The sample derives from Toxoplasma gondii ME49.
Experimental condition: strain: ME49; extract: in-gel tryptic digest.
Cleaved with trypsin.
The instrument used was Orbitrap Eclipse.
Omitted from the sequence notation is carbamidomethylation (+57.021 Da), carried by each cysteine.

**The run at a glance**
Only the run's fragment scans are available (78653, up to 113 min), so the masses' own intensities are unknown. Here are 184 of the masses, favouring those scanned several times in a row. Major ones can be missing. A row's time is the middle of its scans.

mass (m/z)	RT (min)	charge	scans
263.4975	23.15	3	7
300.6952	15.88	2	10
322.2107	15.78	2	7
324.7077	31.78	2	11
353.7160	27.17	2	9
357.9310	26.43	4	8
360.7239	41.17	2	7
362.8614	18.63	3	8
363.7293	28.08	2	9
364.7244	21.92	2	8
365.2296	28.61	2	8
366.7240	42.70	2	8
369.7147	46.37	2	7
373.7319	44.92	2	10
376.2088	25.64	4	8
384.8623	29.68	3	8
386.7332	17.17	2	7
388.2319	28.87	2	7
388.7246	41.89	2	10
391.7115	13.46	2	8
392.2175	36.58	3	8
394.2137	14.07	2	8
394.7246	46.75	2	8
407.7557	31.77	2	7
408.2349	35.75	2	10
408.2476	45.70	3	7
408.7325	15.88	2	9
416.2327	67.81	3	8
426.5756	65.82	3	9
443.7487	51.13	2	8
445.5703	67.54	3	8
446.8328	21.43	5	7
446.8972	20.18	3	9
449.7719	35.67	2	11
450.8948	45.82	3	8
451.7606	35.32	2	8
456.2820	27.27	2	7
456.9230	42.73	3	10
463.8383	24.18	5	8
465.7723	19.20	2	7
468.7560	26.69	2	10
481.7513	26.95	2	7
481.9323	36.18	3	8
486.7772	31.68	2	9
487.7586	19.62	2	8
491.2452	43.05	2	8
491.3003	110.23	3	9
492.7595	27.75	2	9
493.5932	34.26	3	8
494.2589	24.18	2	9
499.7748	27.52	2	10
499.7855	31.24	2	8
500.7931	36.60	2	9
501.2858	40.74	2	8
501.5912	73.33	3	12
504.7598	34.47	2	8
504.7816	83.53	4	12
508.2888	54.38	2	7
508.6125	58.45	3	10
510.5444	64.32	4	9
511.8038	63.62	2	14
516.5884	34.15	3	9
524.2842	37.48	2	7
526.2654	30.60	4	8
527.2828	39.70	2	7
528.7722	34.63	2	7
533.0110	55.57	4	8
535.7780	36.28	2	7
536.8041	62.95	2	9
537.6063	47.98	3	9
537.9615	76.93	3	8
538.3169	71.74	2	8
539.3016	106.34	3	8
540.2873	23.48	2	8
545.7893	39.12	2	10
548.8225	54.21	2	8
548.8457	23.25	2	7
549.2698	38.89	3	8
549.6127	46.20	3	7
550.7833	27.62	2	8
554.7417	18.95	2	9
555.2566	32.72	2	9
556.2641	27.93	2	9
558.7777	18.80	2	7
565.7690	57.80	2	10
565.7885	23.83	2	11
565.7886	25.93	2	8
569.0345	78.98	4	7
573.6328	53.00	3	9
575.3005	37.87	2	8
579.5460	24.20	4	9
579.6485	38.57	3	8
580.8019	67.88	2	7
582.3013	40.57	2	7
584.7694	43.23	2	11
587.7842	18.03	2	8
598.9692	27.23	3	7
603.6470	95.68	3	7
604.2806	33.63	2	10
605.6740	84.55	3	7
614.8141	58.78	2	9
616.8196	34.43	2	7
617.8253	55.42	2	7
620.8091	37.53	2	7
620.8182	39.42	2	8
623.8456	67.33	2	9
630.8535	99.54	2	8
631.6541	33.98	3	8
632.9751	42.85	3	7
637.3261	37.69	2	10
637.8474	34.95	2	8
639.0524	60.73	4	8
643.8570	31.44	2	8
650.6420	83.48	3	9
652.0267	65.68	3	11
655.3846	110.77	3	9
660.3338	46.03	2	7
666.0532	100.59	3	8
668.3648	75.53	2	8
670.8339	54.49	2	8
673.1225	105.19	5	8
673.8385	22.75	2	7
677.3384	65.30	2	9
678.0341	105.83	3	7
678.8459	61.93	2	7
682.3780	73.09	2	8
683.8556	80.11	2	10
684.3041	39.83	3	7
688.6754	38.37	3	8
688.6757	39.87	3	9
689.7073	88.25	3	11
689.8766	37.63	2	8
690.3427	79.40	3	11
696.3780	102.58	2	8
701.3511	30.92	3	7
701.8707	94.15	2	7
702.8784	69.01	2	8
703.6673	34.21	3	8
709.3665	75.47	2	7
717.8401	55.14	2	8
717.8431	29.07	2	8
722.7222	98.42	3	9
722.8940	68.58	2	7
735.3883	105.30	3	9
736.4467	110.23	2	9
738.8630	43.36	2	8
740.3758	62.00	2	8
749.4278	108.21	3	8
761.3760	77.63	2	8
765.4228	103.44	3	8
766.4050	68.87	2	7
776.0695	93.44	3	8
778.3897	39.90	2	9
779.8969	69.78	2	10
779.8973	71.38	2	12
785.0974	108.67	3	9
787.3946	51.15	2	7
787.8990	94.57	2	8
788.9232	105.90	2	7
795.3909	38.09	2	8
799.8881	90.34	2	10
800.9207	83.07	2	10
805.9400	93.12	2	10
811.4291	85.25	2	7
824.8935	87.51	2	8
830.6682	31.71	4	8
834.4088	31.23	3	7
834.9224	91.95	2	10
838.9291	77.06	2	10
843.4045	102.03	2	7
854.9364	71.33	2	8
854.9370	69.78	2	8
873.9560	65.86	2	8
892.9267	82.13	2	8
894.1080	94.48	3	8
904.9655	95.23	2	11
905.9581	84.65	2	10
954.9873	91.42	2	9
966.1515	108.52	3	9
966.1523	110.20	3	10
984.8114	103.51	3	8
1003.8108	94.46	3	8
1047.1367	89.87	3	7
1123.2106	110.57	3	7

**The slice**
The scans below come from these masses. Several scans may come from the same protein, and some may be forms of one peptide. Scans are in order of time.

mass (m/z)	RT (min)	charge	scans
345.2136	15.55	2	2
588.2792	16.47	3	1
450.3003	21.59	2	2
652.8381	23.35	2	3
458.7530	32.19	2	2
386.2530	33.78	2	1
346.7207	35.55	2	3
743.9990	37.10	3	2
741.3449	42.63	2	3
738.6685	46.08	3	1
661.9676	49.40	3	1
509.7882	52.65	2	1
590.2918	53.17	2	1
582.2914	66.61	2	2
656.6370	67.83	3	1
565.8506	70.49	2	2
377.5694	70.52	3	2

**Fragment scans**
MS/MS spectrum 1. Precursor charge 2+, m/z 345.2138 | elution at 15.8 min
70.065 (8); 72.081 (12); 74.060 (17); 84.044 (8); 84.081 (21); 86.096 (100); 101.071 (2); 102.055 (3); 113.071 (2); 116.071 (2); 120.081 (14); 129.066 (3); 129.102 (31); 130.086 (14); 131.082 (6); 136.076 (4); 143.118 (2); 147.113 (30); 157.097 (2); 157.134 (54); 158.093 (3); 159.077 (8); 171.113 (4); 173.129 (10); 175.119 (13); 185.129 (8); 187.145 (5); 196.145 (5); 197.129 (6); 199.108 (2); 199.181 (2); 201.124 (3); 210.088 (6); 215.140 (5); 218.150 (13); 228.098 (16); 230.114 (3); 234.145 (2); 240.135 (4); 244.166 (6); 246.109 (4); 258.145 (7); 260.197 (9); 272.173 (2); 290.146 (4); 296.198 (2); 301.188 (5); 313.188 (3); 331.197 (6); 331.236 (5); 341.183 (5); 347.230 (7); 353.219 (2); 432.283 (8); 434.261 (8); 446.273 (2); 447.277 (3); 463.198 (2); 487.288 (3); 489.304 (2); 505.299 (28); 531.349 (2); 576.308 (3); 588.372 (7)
Best match: TGVTLAK - near certain, 99%
Protein: Nucleosome assembly protein (Nap) protein (TGME49_256060, S8GBJ8)
Peak annotations: immonium V = 72.081; a1 = 74.060; immonium K-NH3 = 84.081; immonium L/I = 86.096; y1-H2O = 129.102; y1-NH3 = 130.086; a2 = 131.082; y1 = 147.113; int GV = 157.097; int LA-CO = 157.134; b2 = 159.077; int LA = 185.129; int TL-CO = 187.145; int TL-H2O = 197.129; y2-NH3 = 201.124; int TL = 215.140; y2 = 218.150; b3-H2O = 240.135; b3 = 258.145; y3 = 331.236; b4-H2O = 341.183; y4 = 432.283; y5 = 531.349; y6 = 588.372

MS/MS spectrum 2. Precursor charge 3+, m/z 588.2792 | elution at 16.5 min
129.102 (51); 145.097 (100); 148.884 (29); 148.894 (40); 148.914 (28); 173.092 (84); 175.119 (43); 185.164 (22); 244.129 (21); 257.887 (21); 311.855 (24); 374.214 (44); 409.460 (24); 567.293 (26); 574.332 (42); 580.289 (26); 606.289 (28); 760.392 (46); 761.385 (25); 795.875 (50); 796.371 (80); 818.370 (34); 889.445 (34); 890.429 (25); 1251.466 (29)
Best match: TAAGGKDSADEGESLAQR - very likely, 90%
Protein: Nucleosome assembly protein (Nap) protein (TGME49_256060, S8GBJ8)
Peak annotations: a2 = 145.097; b2 = 173.092; y1 = 175.119; b3 = 244.129; y3 = 374.214; y5 = 574.332; y7 = 760.392; y16 2+ = 795.875; y16 2+ isotope = 796.371; y8 = 889.445

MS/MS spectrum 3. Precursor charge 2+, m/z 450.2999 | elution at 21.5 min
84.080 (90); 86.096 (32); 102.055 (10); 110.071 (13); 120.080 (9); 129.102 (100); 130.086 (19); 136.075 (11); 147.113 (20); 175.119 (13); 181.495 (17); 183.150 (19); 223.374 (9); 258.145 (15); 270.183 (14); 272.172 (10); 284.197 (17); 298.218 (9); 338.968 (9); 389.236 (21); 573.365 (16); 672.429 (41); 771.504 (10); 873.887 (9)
Best match: KVVAILEK - near certain, 99%
Protein: Nucleosome assembly protein (Nap) protein (TGME49_256060, S8GBJ8)
Peak annotations: immonium K-NH3 = 84.080; immonium L/I = 86.096; immonium E = 102.055; y1-H2O = 129.102; y1-NH3 = 130.086; y1 = 147.113; y2-H2O = 258.145; int VVA = 270.183; int VAI = 284.197; y3 = 389.236; y5 = 573.365; y6 = 672.429; y7 = 771.504

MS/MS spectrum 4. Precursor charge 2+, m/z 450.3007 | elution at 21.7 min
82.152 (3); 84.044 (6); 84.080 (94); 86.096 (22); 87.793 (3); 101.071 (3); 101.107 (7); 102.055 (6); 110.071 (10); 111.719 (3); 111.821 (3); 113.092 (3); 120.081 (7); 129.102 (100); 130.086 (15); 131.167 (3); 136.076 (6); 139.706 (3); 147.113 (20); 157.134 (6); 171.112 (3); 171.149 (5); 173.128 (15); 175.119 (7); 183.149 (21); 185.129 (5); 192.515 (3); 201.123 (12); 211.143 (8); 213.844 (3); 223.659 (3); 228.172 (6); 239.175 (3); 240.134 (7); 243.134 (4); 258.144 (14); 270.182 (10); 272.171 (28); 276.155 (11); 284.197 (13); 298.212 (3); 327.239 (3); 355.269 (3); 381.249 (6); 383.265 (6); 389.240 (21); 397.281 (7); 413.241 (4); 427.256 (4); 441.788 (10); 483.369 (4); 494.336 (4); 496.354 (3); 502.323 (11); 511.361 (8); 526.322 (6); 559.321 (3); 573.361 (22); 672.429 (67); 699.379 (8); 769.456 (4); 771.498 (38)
Same precursor as scan 3 and at about the same time. Shared peaks include scan 3's y1, y3, y5, y6 and y7.
Best match: KVVAILEK - near certain, 99%
Protein: Nucleosome assembly protein (Nap) protein (TGME49_256060, S8GBJ8)
Peak annotations: immonium E-H2O = 84.044; immonium K-NH3 = 84.080; immonium L/I = 86.096; a1 = 101.107; immonium E = 102.055; y1-H2O = 129.102; y1-NH3 = 130.086; y1 = 147.113; b2-NH3 = 211.143; b2 = 228.172; y2-H2O = 258.144; int VVA = 270.182; y2 = 276.155; int VAI = 284.197; int AIL = 298.212; b3 = 327.239; b4-NH3 = 381.249; int VVAI = 383.265; y3 = 389.240; int VAIL = 397.281; int AILE = 427.256; p-NH3 2+ = 441.788; a5 = 483.369; b5-NH3 = 494.336; y4 = 502.323; b5 = 511.361; y5 = 573.361; y6 = 672.429; y7 = 771.498

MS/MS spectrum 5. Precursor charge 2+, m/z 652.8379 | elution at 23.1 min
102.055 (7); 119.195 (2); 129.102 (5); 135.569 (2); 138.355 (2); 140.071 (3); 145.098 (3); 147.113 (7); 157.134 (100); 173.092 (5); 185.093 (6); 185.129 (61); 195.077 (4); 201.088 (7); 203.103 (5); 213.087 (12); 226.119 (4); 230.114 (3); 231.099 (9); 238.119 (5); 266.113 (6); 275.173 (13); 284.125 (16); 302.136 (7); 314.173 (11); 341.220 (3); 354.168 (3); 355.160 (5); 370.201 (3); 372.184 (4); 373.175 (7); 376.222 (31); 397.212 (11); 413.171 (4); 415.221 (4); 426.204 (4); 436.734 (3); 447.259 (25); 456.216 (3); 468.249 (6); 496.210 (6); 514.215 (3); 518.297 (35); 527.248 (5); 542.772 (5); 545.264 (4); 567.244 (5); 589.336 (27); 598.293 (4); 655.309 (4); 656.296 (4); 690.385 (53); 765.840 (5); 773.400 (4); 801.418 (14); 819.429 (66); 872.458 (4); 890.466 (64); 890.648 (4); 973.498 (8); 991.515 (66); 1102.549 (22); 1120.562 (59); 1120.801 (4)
Best match: AIETAETAAATGAK - near certain, 99%
Protein: Nucleosome assembly protein (Nap) protein (TGME49_256060, S8GBJ8)
Peak annotations: immonium E = 102.055; y1-H2O = 129.102; int TA-CO = 145.098; y1 = 147.113; a2 = 157.134; int TA = 173.092; b2 = 185.129; int AE = 201.088; int ET-CO = 203.103; int ET-H2O = 213.087; int ATG = 230.114; int ET = 231.099; y3 = 275.173; int ETA-H2O = 284.125; int ETA = 302.136; b3 = 314.173; int AETA = 373.175; y4 = 376.222; b4-H2O = 397.212; b4 = 415.221; y10-H2O 2+ = 436.734; y5 = 447.259; b5-H2O = 468.249; y6 = 518.297; y7 = 589.336; y8 = 690.385; y9-H2O = 801.418; y9 = 819.429; y10-H2O = 872.458; y10 = 890.466; y11-H2O = 973.498; y11 = 991.515; y12-H2O = 1102.549; y12 = 1120.562

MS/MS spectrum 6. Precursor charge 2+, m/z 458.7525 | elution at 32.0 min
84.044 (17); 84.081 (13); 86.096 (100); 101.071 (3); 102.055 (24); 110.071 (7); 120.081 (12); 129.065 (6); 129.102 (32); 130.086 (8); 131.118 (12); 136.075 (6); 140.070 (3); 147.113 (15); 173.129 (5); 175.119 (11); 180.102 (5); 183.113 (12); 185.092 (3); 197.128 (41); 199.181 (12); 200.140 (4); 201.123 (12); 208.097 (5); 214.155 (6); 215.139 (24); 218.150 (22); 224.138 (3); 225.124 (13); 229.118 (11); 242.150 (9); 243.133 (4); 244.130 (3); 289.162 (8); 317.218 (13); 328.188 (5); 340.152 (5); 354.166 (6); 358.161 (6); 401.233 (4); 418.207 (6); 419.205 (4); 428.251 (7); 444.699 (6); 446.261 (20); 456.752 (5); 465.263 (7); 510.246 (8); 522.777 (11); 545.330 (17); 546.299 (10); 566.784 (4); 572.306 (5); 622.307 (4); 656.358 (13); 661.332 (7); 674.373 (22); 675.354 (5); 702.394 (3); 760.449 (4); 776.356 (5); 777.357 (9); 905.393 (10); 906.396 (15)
Best match: ELEVEVAK - near certain, 99%
Protein: Nucleosome assembly protein (Nap) protein (TGME49_256060, S8GBJ8)
Peak annotations: immonium E-H2O = 84.044; immonium K-NH3 = 84.081; immonium L/I = 86.096; a1 = 102.055; y1-H2O = 129.102; y1-NH3 = 130.086; y1 = 147.113; y2-H2O = 200.140; y2-NH3 = 201.123; a2 = 215.139; y2 = 218.150; b2-H2O = 225.124; int EV = 229.118; b2 = 243.133; y3 = 317.218; int VEV = 328.188; int EVE-H2O = 340.152; b3-H2O = 354.166; int EVE = 358.161; y4-H2O = 428.251; y4 = 446.261; y5 = 545.330; y6-H2O = 656.358; y6 = 674.373

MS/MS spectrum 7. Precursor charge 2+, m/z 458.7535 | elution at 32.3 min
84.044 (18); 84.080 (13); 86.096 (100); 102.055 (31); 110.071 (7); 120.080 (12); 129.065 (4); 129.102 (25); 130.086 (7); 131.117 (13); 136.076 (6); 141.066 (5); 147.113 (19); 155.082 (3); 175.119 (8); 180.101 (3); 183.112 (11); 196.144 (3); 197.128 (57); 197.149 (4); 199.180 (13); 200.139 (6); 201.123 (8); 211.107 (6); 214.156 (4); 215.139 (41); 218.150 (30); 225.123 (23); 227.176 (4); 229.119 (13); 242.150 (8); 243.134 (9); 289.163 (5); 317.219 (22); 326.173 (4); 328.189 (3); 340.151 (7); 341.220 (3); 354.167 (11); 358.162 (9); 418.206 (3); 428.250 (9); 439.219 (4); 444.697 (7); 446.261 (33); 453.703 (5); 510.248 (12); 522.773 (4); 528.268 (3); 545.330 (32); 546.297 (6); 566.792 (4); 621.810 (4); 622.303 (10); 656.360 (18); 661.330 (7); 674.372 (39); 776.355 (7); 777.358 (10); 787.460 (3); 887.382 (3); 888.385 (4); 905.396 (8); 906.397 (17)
Same precursor as scan 6 and at about the same time. Shared peaks include that scan's b2, y1, y2, y3, y4, y5 and y6.
Best match: ELEVEVAK - near certain, 99%
Protein: Nucleosome assembly protein (Nap) protein (TGME49_256060, S8GBJ8)
Peak annotations: immonium E-H2O = 84.044; immonium K-NH3 = 84.080; immonium L/I = 86.096; a1 = 102.055; y1-H2O = 129.102; y1-NH3 = 130.086; y1 = 147.113; y2-H2O = 200.139; y2-NH3 = 201.123; int EV-H2O = 211.107; a2 = 215.139; y2 = 218.150; b2-H2O = 225.123; int EV = 229.119; b2 = 243.134; y3 = 317.219; int VEV = 328.189; int EVE-H2O = 340.151; b3-H2O = 354.167; int EVE = 358.162; y4-H2O = 428.250; y4 = 446.261; y5 = 545.330; y6-H2O = 656.360; y6 = 674.372; y7 = 787.460

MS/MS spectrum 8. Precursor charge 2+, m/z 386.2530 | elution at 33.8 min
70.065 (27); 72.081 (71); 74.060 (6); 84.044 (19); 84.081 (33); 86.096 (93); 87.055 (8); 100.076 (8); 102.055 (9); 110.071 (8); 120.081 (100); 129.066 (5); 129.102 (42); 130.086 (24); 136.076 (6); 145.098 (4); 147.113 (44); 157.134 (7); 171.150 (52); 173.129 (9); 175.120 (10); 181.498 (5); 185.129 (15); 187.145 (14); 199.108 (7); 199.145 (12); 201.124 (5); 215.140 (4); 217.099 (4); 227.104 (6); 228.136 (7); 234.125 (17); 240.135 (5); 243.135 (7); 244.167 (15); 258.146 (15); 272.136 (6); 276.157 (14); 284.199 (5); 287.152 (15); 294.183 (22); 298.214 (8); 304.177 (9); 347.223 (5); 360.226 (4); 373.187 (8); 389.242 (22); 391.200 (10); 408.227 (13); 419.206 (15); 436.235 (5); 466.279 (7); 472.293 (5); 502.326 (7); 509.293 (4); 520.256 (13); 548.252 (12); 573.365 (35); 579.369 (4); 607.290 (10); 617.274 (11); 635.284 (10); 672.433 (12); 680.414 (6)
Relative to scan 3, this peptide measures about 128.09 Da lighter. Recurring here: scan 3's y1, y3, y5 and y6.
Best match: VVAILEK - near certain, 99%
Protein: Nucleosome assembly protein (Nap) protein (TGME49_256060, S8GBJ8)
Peak annotations: immonium V = 72.081; immonium E-H2O = 84.044; immonium K-NH3 = 84.081; immonium L/I = 86.096; immonium E = 102.055; y1-H2O = 129.102; y1-NH3 = 130.086; y1 = 147.113; a2 = 171.150; b2 = 199.145; y2-H2O = 258.146; y2 = 276.157; int VAI = 284.199; int AIL = 298.214; y3 = 389.242; y4 = 502.326; y5 = 573.365; y6 = 672.433
Likely co-fragmented peptide: FRDESLNFK (3+), giving y2 = 294.183; b2 = 304.177; y3 = 408.227; b3 = 419.206; b4 = 548.252; b5 = 635.284

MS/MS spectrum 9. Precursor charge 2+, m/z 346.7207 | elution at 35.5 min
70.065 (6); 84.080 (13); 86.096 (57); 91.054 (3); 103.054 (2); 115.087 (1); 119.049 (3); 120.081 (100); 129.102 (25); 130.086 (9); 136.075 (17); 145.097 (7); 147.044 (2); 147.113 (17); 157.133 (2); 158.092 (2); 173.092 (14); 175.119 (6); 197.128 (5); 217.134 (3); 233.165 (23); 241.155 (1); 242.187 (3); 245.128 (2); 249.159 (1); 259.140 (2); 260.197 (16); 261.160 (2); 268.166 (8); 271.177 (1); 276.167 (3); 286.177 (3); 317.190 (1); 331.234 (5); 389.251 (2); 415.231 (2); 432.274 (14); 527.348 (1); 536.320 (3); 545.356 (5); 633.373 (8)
Best match: unassigned

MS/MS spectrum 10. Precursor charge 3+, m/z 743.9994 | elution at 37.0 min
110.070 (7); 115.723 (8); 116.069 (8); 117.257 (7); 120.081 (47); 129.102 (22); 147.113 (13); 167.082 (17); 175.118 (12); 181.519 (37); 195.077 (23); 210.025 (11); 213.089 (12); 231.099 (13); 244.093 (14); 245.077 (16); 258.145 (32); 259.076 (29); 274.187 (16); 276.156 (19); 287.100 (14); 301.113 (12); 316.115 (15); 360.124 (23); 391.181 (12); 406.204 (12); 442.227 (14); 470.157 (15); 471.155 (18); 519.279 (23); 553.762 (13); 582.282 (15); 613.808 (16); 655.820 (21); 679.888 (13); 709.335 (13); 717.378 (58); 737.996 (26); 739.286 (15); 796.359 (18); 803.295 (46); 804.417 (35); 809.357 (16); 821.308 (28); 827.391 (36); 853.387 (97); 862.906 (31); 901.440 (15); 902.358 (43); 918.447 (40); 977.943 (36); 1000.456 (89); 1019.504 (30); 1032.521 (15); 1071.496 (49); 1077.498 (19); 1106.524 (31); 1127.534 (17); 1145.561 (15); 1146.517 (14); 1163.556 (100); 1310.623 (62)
Best match: QM[+15.9949]TEAEDVFGSTNSPTKDEK - near certain, 99%
Protein: Nucleosome assembly protein (Nap) protein (TGME49_256060, S8GBJ8)
Peak annotations: immonium F = 120.081; y1-H2O = 129.102; y1 = 147.113; int TE-H2O = 213.089; int TE = 231.099; int ED = 245.077; y2-H2O = 258.145; b2-NH3 = 259.076; y2 = 276.156; int AED = 316.115; b3-NH3 = 360.124; y3 = 391.181; y4 = 519.279; y10 2+ = 553.762; y11 2+ = 582.282; y12 2+ = 655.820; y6 = 717.378; p-H2O 3+ = 737.996; b7-H2O = 803.295; y7 = 804.417; b7 = 821.308; y15 2+ = 827.391; y16 2+ = 862.906; y8-NH3 = 901.440; b8-H2O = 902.358; y8 = 918.447; y18 2+ = 977.943; y9 = 1019.504; y10 = 1106.524; y11-H2O = 1145.561; y11-NH3 = 1146.517; y11 = 1163.556; y12 = 1310.623

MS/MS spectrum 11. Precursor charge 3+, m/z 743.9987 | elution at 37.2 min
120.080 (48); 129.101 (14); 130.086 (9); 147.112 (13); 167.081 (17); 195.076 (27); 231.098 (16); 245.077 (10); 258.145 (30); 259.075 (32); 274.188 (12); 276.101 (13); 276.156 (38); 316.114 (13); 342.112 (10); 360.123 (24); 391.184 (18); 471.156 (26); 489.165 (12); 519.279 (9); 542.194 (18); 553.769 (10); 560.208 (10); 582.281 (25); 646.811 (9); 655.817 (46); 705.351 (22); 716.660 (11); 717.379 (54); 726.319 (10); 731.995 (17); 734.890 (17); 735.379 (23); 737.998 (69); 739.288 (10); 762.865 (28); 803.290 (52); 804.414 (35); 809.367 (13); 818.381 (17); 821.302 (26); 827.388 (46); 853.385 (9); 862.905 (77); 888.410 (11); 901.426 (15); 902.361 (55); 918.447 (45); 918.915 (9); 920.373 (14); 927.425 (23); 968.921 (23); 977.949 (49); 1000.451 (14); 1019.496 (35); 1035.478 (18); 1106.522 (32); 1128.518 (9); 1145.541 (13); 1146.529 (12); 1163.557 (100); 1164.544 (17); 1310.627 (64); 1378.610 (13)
Same precursor as scan 10 and at about the same time. Shared peaks include scan 10's y10 2+, y11, y11 2+, y12, y12 2+, y15 2+, y16 2+ and y18 2+.
Best match: QM[+15.9949]TEAEDVFGSTNSPTKDEK - near certain, 99%
Protein: Nucleosome assembly protein (Nap) protein (TGME49_256060, S8GBJ8)
Peak annotations: immonium F = 120.080; y1-H2O = 129.101; y1-NH3 = 130.086; y1 = 147.112; int TE = 231.098; int ED = 245.077; y2-H2O = 258.145; b2-NH3 = 259.075; b2 = 276.101; y2 = 276.156; int AED = 316.114; b3-NH3 = 360.123; y3 = 391.184; b4-NH3 = 489.165; y4 = 519.279; y10 2+ = 553.769; b5-NH3 = 560.208; y11 2+ = 582.281; y12-H2O 2+ = 646.811; y12 2+ = 655.817; y13 2+ = 705.351; y6 = 717.379; p-H2O 3+ = 737.998; y14 2+ = 762.865; b7-H2O = 803.290; y7 = 804.414; y15-H2O 2+ = 818.381; b7 = 821.302; y15 2+ = 827.388; y16 2+ = 862.905; y8-NH3 = 901.426; b8-H2O = 902.361; y8 = 918.447; y17-NH3 2+ = 918.915; b8 = 920.373; y17 2+ = 927.425; b18-H2O 2+ = 968.921; y18 2+ = 977.949; y9 = 1019.496; y10 = 1106.522; y11-H2O = 1145.541; y11-NH3 = 1146.529; y11 = 1163.557; y12 = 1310.627

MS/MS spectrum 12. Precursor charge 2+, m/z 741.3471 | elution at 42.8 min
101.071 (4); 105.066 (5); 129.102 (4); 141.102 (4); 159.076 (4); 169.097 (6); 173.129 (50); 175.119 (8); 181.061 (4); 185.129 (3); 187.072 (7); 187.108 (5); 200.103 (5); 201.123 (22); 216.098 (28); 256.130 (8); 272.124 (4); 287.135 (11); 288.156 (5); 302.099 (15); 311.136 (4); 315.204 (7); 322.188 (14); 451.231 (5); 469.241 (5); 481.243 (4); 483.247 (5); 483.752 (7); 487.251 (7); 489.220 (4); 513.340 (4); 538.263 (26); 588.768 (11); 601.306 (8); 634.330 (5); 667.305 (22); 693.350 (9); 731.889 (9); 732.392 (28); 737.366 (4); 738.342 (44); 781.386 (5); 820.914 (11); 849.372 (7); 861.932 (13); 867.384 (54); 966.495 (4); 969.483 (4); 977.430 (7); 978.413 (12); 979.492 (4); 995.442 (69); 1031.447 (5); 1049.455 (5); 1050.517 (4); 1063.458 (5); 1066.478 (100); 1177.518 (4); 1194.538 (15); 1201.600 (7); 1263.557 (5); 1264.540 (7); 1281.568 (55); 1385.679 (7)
Best match: SISQAQEAESEFR - near certain, 99%
Protein: Nucleosome assembly protein (Nap) protein (TGME49_256060, S8GBJ8)
Peak annotations: immonium Q = 101.071; a2 = 173.129; y1 = 175.119; int QA = 200.103; b2 = 201.123; int SQ = 216.098; int SQA = 287.135; b3 = 288.156; y2 = 322.188; y3 = 451.231; b5-H2O = 469.241; b5 = 487.251; y8-H2O 2+ = 489.220; y4 = 538.263; y10-H2O 2+ = 588.768; y5 = 667.305; y6 = 738.342; y7-H2O = 849.372; y7 = 867.384; y8-H2O = 977.430; y8-NH3 = 978.413; y8 = 995.442; y9-NH3 = 1049.455; y9 = 1066.478; y10-NH3 = 1177.518; y10 = 1194.538; y11-H2O = 1263.557; y11-NH3 = 1264.540; y11 = 1281.568

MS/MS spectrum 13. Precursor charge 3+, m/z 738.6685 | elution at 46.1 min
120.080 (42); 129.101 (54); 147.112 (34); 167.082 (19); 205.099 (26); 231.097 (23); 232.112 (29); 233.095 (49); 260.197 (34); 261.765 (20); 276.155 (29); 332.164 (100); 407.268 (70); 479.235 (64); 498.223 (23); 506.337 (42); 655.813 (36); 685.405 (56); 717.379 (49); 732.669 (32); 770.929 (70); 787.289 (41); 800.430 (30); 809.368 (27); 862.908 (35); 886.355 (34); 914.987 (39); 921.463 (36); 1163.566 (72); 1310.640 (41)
Relative to scan 11, the neutral mass is about 15.99 Da lighter. The peaks in common include scan 11's y1, y2, y6, y11, y12, y12 2+ and y16 2+.
Best match: QMTEAEDVFGSTNSPTKDEK - very likely, 90%
Protein: Nucleosome assembly protein (Nap) protein (TGME49_256060, S8GBJ8)
Peak annotations: immonium F = 120.080; y1-H2O = 129.101; y1 = 147.112; a2 = 232.112; y2 = 276.155; y12 2+ = 655.813; y6 = 717.379; p-H2O 3+ = 732.669; b7-H2O = 787.289; y16 2+ = 862.908; b8-H2O = 886.355; y11 = 1163.566; y12 = 1310.640

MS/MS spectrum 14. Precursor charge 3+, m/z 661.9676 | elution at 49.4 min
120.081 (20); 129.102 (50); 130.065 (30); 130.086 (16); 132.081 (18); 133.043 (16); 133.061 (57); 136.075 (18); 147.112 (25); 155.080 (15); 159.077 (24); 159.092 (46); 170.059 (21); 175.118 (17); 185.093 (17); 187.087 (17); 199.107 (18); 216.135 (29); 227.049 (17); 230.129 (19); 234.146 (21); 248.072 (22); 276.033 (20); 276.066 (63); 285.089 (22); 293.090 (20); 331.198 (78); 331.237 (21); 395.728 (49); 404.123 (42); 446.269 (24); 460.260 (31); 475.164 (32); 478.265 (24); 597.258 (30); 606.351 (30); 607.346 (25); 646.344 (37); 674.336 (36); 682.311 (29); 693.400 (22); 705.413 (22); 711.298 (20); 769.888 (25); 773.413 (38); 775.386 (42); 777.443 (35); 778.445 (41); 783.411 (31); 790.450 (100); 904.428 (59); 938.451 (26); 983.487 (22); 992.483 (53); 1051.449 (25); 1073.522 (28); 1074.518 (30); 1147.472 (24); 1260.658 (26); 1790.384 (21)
Best match: SKEESLVCM[+15.9949]EEAEDALK - near certain, 99%
Protein: Nucleosome assembly protein (Nap) protein (TGME49_256060, S8GBJ8)
Peak annotations: y1-H2O = 129.102; y1-NH3 = 130.086; immonium C(cam) = 133.043; y1 = 147.112; b2-NH3 = 199.107; b2 = 216.135; y3 = 331.237; y4 = 446.269; y6 = 646.344; b6 = 674.336; b7 = 773.413; y7 = 775.386; y8 = 904.428; y9 = 1051.449

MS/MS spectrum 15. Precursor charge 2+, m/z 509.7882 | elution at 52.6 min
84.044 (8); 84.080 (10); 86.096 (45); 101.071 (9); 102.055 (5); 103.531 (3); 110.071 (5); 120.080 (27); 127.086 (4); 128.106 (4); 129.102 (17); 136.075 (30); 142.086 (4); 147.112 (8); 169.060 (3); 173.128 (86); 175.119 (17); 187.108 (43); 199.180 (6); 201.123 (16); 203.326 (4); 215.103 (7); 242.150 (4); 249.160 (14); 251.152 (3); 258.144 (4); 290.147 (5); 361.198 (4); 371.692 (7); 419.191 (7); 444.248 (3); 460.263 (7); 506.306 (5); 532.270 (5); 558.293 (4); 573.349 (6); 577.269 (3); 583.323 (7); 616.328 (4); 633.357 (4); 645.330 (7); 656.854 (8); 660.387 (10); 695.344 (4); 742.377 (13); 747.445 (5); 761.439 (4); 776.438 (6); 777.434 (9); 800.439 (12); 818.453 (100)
Best match: TVGTSIVWR - near certain, 99%
Protein: Nucleosome assembly protein (Nap) protein (TGME49_256060, S8GBJ8)
Peak annotations: immonium L/I = 86.096; a2 = 173.128; y1 = 175.119; b2 = 201.123; b3 = 258.144; y2 = 361.198; y3 = 460.263; y4 = 573.349; y5 = 660.387; y6 = 761.439; y7-H2O = 800.439; y7 = 818.453

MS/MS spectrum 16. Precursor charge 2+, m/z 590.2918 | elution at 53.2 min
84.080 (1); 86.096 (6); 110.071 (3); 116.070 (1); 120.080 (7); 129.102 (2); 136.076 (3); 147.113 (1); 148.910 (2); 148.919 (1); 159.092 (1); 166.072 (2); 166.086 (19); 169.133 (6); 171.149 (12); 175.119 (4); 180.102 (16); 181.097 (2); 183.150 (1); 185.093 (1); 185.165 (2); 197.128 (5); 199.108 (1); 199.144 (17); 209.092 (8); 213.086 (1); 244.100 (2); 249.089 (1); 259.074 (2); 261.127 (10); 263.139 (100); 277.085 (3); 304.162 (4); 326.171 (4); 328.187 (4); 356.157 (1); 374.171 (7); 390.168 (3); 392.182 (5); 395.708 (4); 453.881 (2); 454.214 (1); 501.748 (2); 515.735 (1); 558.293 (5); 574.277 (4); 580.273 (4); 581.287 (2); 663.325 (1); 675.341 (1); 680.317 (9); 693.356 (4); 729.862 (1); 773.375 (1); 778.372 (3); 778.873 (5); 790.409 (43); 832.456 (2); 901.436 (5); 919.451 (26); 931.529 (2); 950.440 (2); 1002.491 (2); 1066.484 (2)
Best match: LM[+15.9949]EPIFEER - near certain, 99%
Protein: Nucleosome assembly protein (Nap) protein (TGME49_256060, S8GBJ8)
Peak annotations: immonium L/I = 86.096; immonium F = 120.080; y1 = 175.119; b2-CH4SO = 197.128; b2 = 261.127; y2 = 304.162; b3-CH4SO = 326.171; b3 = 390.168; y6 2+ = 395.708; p-CH4SO 2+ = 558.293; y4 = 580.273; p-H2O 2+ = 581.287; y5-H2O = 675.341; y5 = 693.356; y6-NH3 = 773.375; y6 = 790.409; y7-H2O = 901.436; y7 = 919.451; y8-CH4SO = 1002.491; y8 = 1066.484

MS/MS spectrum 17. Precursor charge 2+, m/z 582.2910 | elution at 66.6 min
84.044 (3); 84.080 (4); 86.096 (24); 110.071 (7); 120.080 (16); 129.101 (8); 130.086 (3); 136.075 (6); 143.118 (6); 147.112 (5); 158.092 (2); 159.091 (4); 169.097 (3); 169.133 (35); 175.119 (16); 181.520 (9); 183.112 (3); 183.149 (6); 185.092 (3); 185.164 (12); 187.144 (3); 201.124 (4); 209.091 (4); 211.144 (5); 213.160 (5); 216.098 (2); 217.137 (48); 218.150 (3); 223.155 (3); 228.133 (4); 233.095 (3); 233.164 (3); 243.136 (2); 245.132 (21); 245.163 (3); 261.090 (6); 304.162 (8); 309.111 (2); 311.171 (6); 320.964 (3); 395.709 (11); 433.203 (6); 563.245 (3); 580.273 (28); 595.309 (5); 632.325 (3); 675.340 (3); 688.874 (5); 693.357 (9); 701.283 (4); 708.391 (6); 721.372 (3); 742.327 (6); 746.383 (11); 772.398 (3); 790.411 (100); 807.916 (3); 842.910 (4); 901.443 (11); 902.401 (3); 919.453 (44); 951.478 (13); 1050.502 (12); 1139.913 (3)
Compared with scan 16, the neutral mass is about 16.00 Da lighter. Recurring here: that scan's y1, y2, y4, y5, y6, y6 2+ and y7. Moved by the same mass: that scan's b2 to 245.132, y8 to 1050.502.
Best match: LMEPIFEER - near certain, 99%
Protein: Nucleosome assembly protein (Nap) protein (TGME49_256060, S8GBJ8)
Peak annotations: immonium E-H2O = 84.044; immonium L/I = 86.096; immonium F = 120.080; y1-NH3 = 158.092; y1 = 175.119; int PI-CO = 183.149; int PI = 211.144; a2 = 217.137; int ME-CO = 233.095; b2 = 245.132; int ME = 261.090; y2 = 304.162; y6 2+ = 395.709; y3 = 433.203; y4-NH3 = 563.245; y4 = 580.273; y5-H2O = 675.340; y5 = 693.357; y6-H2O = 772.398; y6 = 790.411; y7-H2O = 901.443; y7 = 919.453; y8 = 1050.502

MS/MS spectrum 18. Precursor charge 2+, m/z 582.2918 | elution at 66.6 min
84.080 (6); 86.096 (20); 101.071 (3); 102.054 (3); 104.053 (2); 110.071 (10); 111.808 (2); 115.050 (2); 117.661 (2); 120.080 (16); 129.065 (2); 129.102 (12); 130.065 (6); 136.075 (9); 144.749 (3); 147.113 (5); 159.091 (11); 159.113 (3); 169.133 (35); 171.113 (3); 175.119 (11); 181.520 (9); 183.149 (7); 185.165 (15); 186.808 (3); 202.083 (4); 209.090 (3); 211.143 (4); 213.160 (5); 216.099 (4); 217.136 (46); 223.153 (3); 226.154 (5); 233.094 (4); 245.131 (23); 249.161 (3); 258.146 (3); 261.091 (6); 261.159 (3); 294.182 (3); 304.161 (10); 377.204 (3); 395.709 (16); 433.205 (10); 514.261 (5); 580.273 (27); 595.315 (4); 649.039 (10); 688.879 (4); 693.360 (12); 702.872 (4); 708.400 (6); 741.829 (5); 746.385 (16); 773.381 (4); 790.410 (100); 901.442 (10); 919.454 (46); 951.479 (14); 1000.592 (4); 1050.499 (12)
The same precursor as scan 17 and at about the same time. Recurring here: that scan's y2, y3, y4, y5, y6, y6 2+, y7 and y8.
Best match: LMEPIFEER - near certain, 99%
Protein: Nucleosome assembly protein (Nap) protein (TGME49_256060, S8GBJ8)
Peak annotations: immonium L/I = 86.096; immonium E = 102.054; immonium M = 104.053; immonium F = 120.080; y1 = 175.119; int PI-CO = 183.149; int PI = 211.143; a2 = 217.136; int ME-CO = 233.094; b2 = 245.131; int ME = 261.091; int IF = 261.159; y2 = 304.161; y6 2+ = 395.709; y3 = 433.205; y4 = 580.273; y5 = 693.360; y6-NH3 = 773.381; y6 = 790.410; y7-H2O = 901.442; y7 = 919.454; y8 = 1050.499

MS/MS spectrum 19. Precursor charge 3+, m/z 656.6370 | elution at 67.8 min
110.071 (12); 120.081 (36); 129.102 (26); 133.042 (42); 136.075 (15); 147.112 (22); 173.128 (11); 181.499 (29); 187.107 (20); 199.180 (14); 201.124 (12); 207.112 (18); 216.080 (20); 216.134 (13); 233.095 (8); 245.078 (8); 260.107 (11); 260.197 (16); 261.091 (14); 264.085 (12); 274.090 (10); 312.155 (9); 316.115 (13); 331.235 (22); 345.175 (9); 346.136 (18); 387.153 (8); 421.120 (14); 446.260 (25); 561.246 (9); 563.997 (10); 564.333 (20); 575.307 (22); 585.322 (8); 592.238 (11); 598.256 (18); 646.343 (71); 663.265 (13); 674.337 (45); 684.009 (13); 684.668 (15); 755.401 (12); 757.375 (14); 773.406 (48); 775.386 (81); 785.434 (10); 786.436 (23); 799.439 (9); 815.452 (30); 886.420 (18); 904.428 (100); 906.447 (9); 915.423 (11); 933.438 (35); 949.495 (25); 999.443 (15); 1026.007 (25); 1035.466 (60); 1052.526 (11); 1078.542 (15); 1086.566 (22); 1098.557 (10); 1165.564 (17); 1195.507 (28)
Relative to scan 14, the neutral mass is about 15.99 Da lighter. The peaks in common include that scan's b6, b7, y1, y3, y4, y6, y7 and y8. Shifted by that mass: that scan's y9 to 1035.466.
Best match: SKEESLVCMEEAEDALK - near certain, 99%
Protein: Nucleosome assembly protein (Nap) protein (TGME49_256060, S8GBJ8)
Peak annotations: y1-H2O = 129.102; immonium C(cam) = 133.042; y1 = 147.112; int SL-CO = 173.128; int SL = 201.124; b2 = 216.134; int ME-CO = 233.095; int ED = 245.078; int VC = 260.107; y2 = 260.197; int ME = 261.091; int AED = 316.115; y3 = 331.235; b3 = 345.175; int AEDA = 387.153; int CME = 421.120; y4 = 446.260; b5 = 561.246; y5 = 575.307; y10 2+ = 598.256; y6 = 646.343; b6 = 674.337; b7-H2O = 755.401; y7-H2O = 757.375; b7 = 773.406; y7 = 775.386; y8-H2O = 886.420; y8 = 904.428; b8-H2O = 915.423; b8 = 933.438; y9 = 1035.466; y10 = 1195.507

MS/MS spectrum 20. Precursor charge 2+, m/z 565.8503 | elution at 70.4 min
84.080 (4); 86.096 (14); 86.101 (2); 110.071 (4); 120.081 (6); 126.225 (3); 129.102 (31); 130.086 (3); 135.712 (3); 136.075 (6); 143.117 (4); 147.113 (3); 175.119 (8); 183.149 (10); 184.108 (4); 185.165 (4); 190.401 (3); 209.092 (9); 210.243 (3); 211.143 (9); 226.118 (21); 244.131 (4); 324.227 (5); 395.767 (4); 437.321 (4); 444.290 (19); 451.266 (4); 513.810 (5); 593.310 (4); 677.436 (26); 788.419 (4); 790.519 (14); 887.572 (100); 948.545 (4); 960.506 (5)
Best match: DKPLLLYLR - near certain, 99%
Protein: Nucleosome assembly protein (Nap) protein (TGME49_256060, S8GBJ8)
Peak annotations: immonium K-NH3 = 84.080; immonium L/I = 86.096; immonium Y = 136.075; y1 = 175.119; int PL-CO = 183.149; int PL = 211.143; b2-H2O = 226.118; b2 = 244.131; int PLL = 324.227; y6 2+ = 395.767; y7 2+ = 444.290; y3 = 451.266; y5 = 677.436; y6 = 790.519; y7 = 887.572

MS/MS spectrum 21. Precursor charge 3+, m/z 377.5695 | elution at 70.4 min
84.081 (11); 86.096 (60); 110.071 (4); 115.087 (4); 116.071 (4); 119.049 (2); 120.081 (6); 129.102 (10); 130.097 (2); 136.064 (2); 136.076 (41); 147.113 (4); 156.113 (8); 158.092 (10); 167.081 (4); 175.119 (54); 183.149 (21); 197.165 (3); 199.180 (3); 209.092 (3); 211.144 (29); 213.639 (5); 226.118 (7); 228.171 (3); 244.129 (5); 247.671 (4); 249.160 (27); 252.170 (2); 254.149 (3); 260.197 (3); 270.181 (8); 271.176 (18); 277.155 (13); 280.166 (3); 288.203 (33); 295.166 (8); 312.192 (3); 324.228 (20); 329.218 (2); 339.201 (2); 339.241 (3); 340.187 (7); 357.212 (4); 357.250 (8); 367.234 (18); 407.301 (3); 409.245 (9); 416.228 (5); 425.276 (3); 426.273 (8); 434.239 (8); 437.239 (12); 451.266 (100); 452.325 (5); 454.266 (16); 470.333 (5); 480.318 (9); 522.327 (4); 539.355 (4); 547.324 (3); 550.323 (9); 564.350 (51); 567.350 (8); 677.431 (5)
The same neutral mass as scan 20, at another charge and at about the same time. The peaks in common include scan 20's b2, y1, y3 and y5.
Best match: DKPLLLYLR - near certain, 98%
Protein: Nucleosome assembly protein (Nap) protein (TGME49_256060, S8GBJ8)
Peak annotations: immonium K-NH3 = 84.081; immonium L/I = 86.096; immonium Y = 136.076; y1-NH3 = 158.092; y1 = 175.119; int PL-CO = 183.149; int PL = 211.144; b2-H2O = 226.118; b2 = 244.129; int LY-CO = 249.160; y2-NH3 = 271.176; int LY = 277.155; y2 = 288.203; int PLL = 324.228; int KPL = 339.241; a4 = 426.273; y3-NH3 = 434.239; b4-NH3 = 437.239; y3 = 451.266; int KPLL = 452.325; b4 = 454.266; a5 = 539.355; y4-NH3 = 547.324; b5-NH3 = 550.323; y4 = 564.350; b5 = 567.350; y5 = 677.431

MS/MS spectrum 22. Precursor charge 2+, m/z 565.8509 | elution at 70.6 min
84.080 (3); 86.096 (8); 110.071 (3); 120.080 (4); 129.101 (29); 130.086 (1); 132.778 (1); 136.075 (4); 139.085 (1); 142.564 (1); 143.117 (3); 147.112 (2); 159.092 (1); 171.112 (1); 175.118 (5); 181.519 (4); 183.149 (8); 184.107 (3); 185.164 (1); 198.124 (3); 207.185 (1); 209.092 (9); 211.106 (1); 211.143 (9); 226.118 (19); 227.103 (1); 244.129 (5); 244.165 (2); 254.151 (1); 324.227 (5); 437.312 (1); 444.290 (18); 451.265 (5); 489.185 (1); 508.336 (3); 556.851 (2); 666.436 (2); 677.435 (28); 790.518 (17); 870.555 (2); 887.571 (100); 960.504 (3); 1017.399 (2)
Same neutral mass as scan 21, at another charge and at about the same time. Recurring here: that scan's b2, y1, y3 and y5.
Best match: DKPLLLYLR - near certain, 99%
Protein: Nucleosome assembly protein (Nap) protein (TGME49_256060, S8GBJ8)
Peak annotations: immonium K-NH3 = 84.080; immonium L/I = 86.096; immonium Y = 136.075; y1 = 175.118; int PL-CO = 183.149; int PL = 211.143; b2-H2O = 226.118; b2-NH3 = 227.103; b2 = 244.129; int PLL = 324.227; int PLLL = 437.312; y7 2+ = 444.290; y3 = 451.265; y8 2+ = 508.336; p-H2O 2+ = 556.851; y5 = 677.435; y6 = 790.518; y7 = 887.571

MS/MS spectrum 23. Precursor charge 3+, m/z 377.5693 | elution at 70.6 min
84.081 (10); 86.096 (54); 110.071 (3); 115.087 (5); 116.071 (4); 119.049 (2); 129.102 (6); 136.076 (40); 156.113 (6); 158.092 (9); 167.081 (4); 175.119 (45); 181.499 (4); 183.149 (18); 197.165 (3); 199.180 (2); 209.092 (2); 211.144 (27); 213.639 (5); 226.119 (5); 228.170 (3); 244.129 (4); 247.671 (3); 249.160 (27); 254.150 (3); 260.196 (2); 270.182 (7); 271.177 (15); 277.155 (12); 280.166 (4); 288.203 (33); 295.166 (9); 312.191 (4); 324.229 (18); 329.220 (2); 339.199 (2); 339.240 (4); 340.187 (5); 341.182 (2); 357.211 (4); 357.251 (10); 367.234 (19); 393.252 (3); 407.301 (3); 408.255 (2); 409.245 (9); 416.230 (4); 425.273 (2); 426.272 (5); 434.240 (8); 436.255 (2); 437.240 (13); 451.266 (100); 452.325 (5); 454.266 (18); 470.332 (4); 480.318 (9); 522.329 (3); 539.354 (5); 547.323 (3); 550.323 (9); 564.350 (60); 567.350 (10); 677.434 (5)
Same neutral mass as scan 20, in a different charge state and at about the same time. Recurring here: scan 20's b2, y1, y3 and y5.
Best match: DKPLLLYLR - near certain, 99%
Protein: Nucleosome assembly protein (Nap) protein (TGME49_256060, S8GBJ8)
Peak annotations: immonium K-NH3 = 84.081; immonium L/I = 86.096; immonium Y = 136.076; y1-NH3 = 158.092; y1 = 175.119; int PL-CO = 183.149; int PL = 211.144; b2-H2O = 226.119; b2 = 244.129; int LY-CO = 249.160; y2-NH3 = 271.177; int LY = 277.155; y2 = 288.203; int PLL = 324.229; int KPL = 339.240; b3 = 341.182; a4 = 426.272; y3-NH3 = 434.240; b4-H2O = 436.255; b4-NH3 = 437.240; y3 = 451.266; int KPLL = 452.325; b4 = 454.266; a5 = 539.354; y4-NH3 = 547.323; b5-NH3 = 550.323; y4 = 564.350; b5 = 567.350; y5 = 677.434

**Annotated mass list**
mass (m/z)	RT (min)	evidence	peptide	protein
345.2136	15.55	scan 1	TGVTLAK	Nucleosome assembly protein (Nap) protein (S8GBJ8)
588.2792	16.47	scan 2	TAAGGKDSADEGESLAQR	Nucleosome assembly protein (Nap) protein (S8GBJ8)
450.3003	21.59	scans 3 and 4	KVVAILEK	Nucleosome assembly protein (Nap) protein (S8GBJ8)
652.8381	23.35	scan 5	AIETAETAAATGAK	Nucleosome assembly protein (Nap) protein (S8GBJ8)
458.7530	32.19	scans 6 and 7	ELEVEVAK	Nucleosome assembly protein (Nap) protein (S8GBJ8)
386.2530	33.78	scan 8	VVAILEK	Nucleosome assembly protein (Nap) protein (S8GBJ8)
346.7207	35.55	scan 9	unlabelled	-
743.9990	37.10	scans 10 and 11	QM[+15.9949]TEAEDVFGSTNSPTKDEK	Nucleosome assembly protein (Nap) protein (S8GBJ8)
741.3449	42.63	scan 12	SISQAQEAESEFR	Nucleosome assembly protein (Nap) protein (S8GBJ8)
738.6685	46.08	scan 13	QMTEAEDVFGSTNSPTKDEK	Nucleosome assembly protein (Nap) protein (S8GBJ8)
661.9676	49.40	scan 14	SKEESLVCM[+15.9949]EEAEDALK	Nucleosome assembly protein (Nap) protein (S8GBJ8)
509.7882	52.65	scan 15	TVGTSIVWR	Nucleosome assembly protein (Nap) protein (S8GBJ8)
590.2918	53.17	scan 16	LM[+15.9949]EPIFEER	Nucleosome assembly protein (Nap) protein (S8GBJ8)
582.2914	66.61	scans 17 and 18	LMEPIFEER	Nucleosome assembly protein (Nap) protein (S8GBJ8)
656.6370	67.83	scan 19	SKEESLVCMEEAEDALK	Nucleosome assembly protein (Nap) protein (S8GBJ8)
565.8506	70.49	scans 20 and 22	DKPLLLYLR	Nucleosome assembly protein (Nap) protein (S8GBJ8)
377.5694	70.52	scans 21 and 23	DKPLLLYLR	Nucleosome assembly protein (Nap) protein (S8GBJ8)

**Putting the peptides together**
- Scans 1, 2, 3, 4, 5, 6, 7, 8, 10, 11, 12, 13, 14, 15, 16, 17, 18, 19, 20, 21, 22 and 23: 12 peptides of Nucleosome assembly protein (Nap) protein (TGME49_256060, S8GBJ8). These scans cover residues 31-50, 77-83, 365-377, 384-400, 416-429, 431-438, 500-525, 551-559, 614-622 and 671-679 of its 812 residues.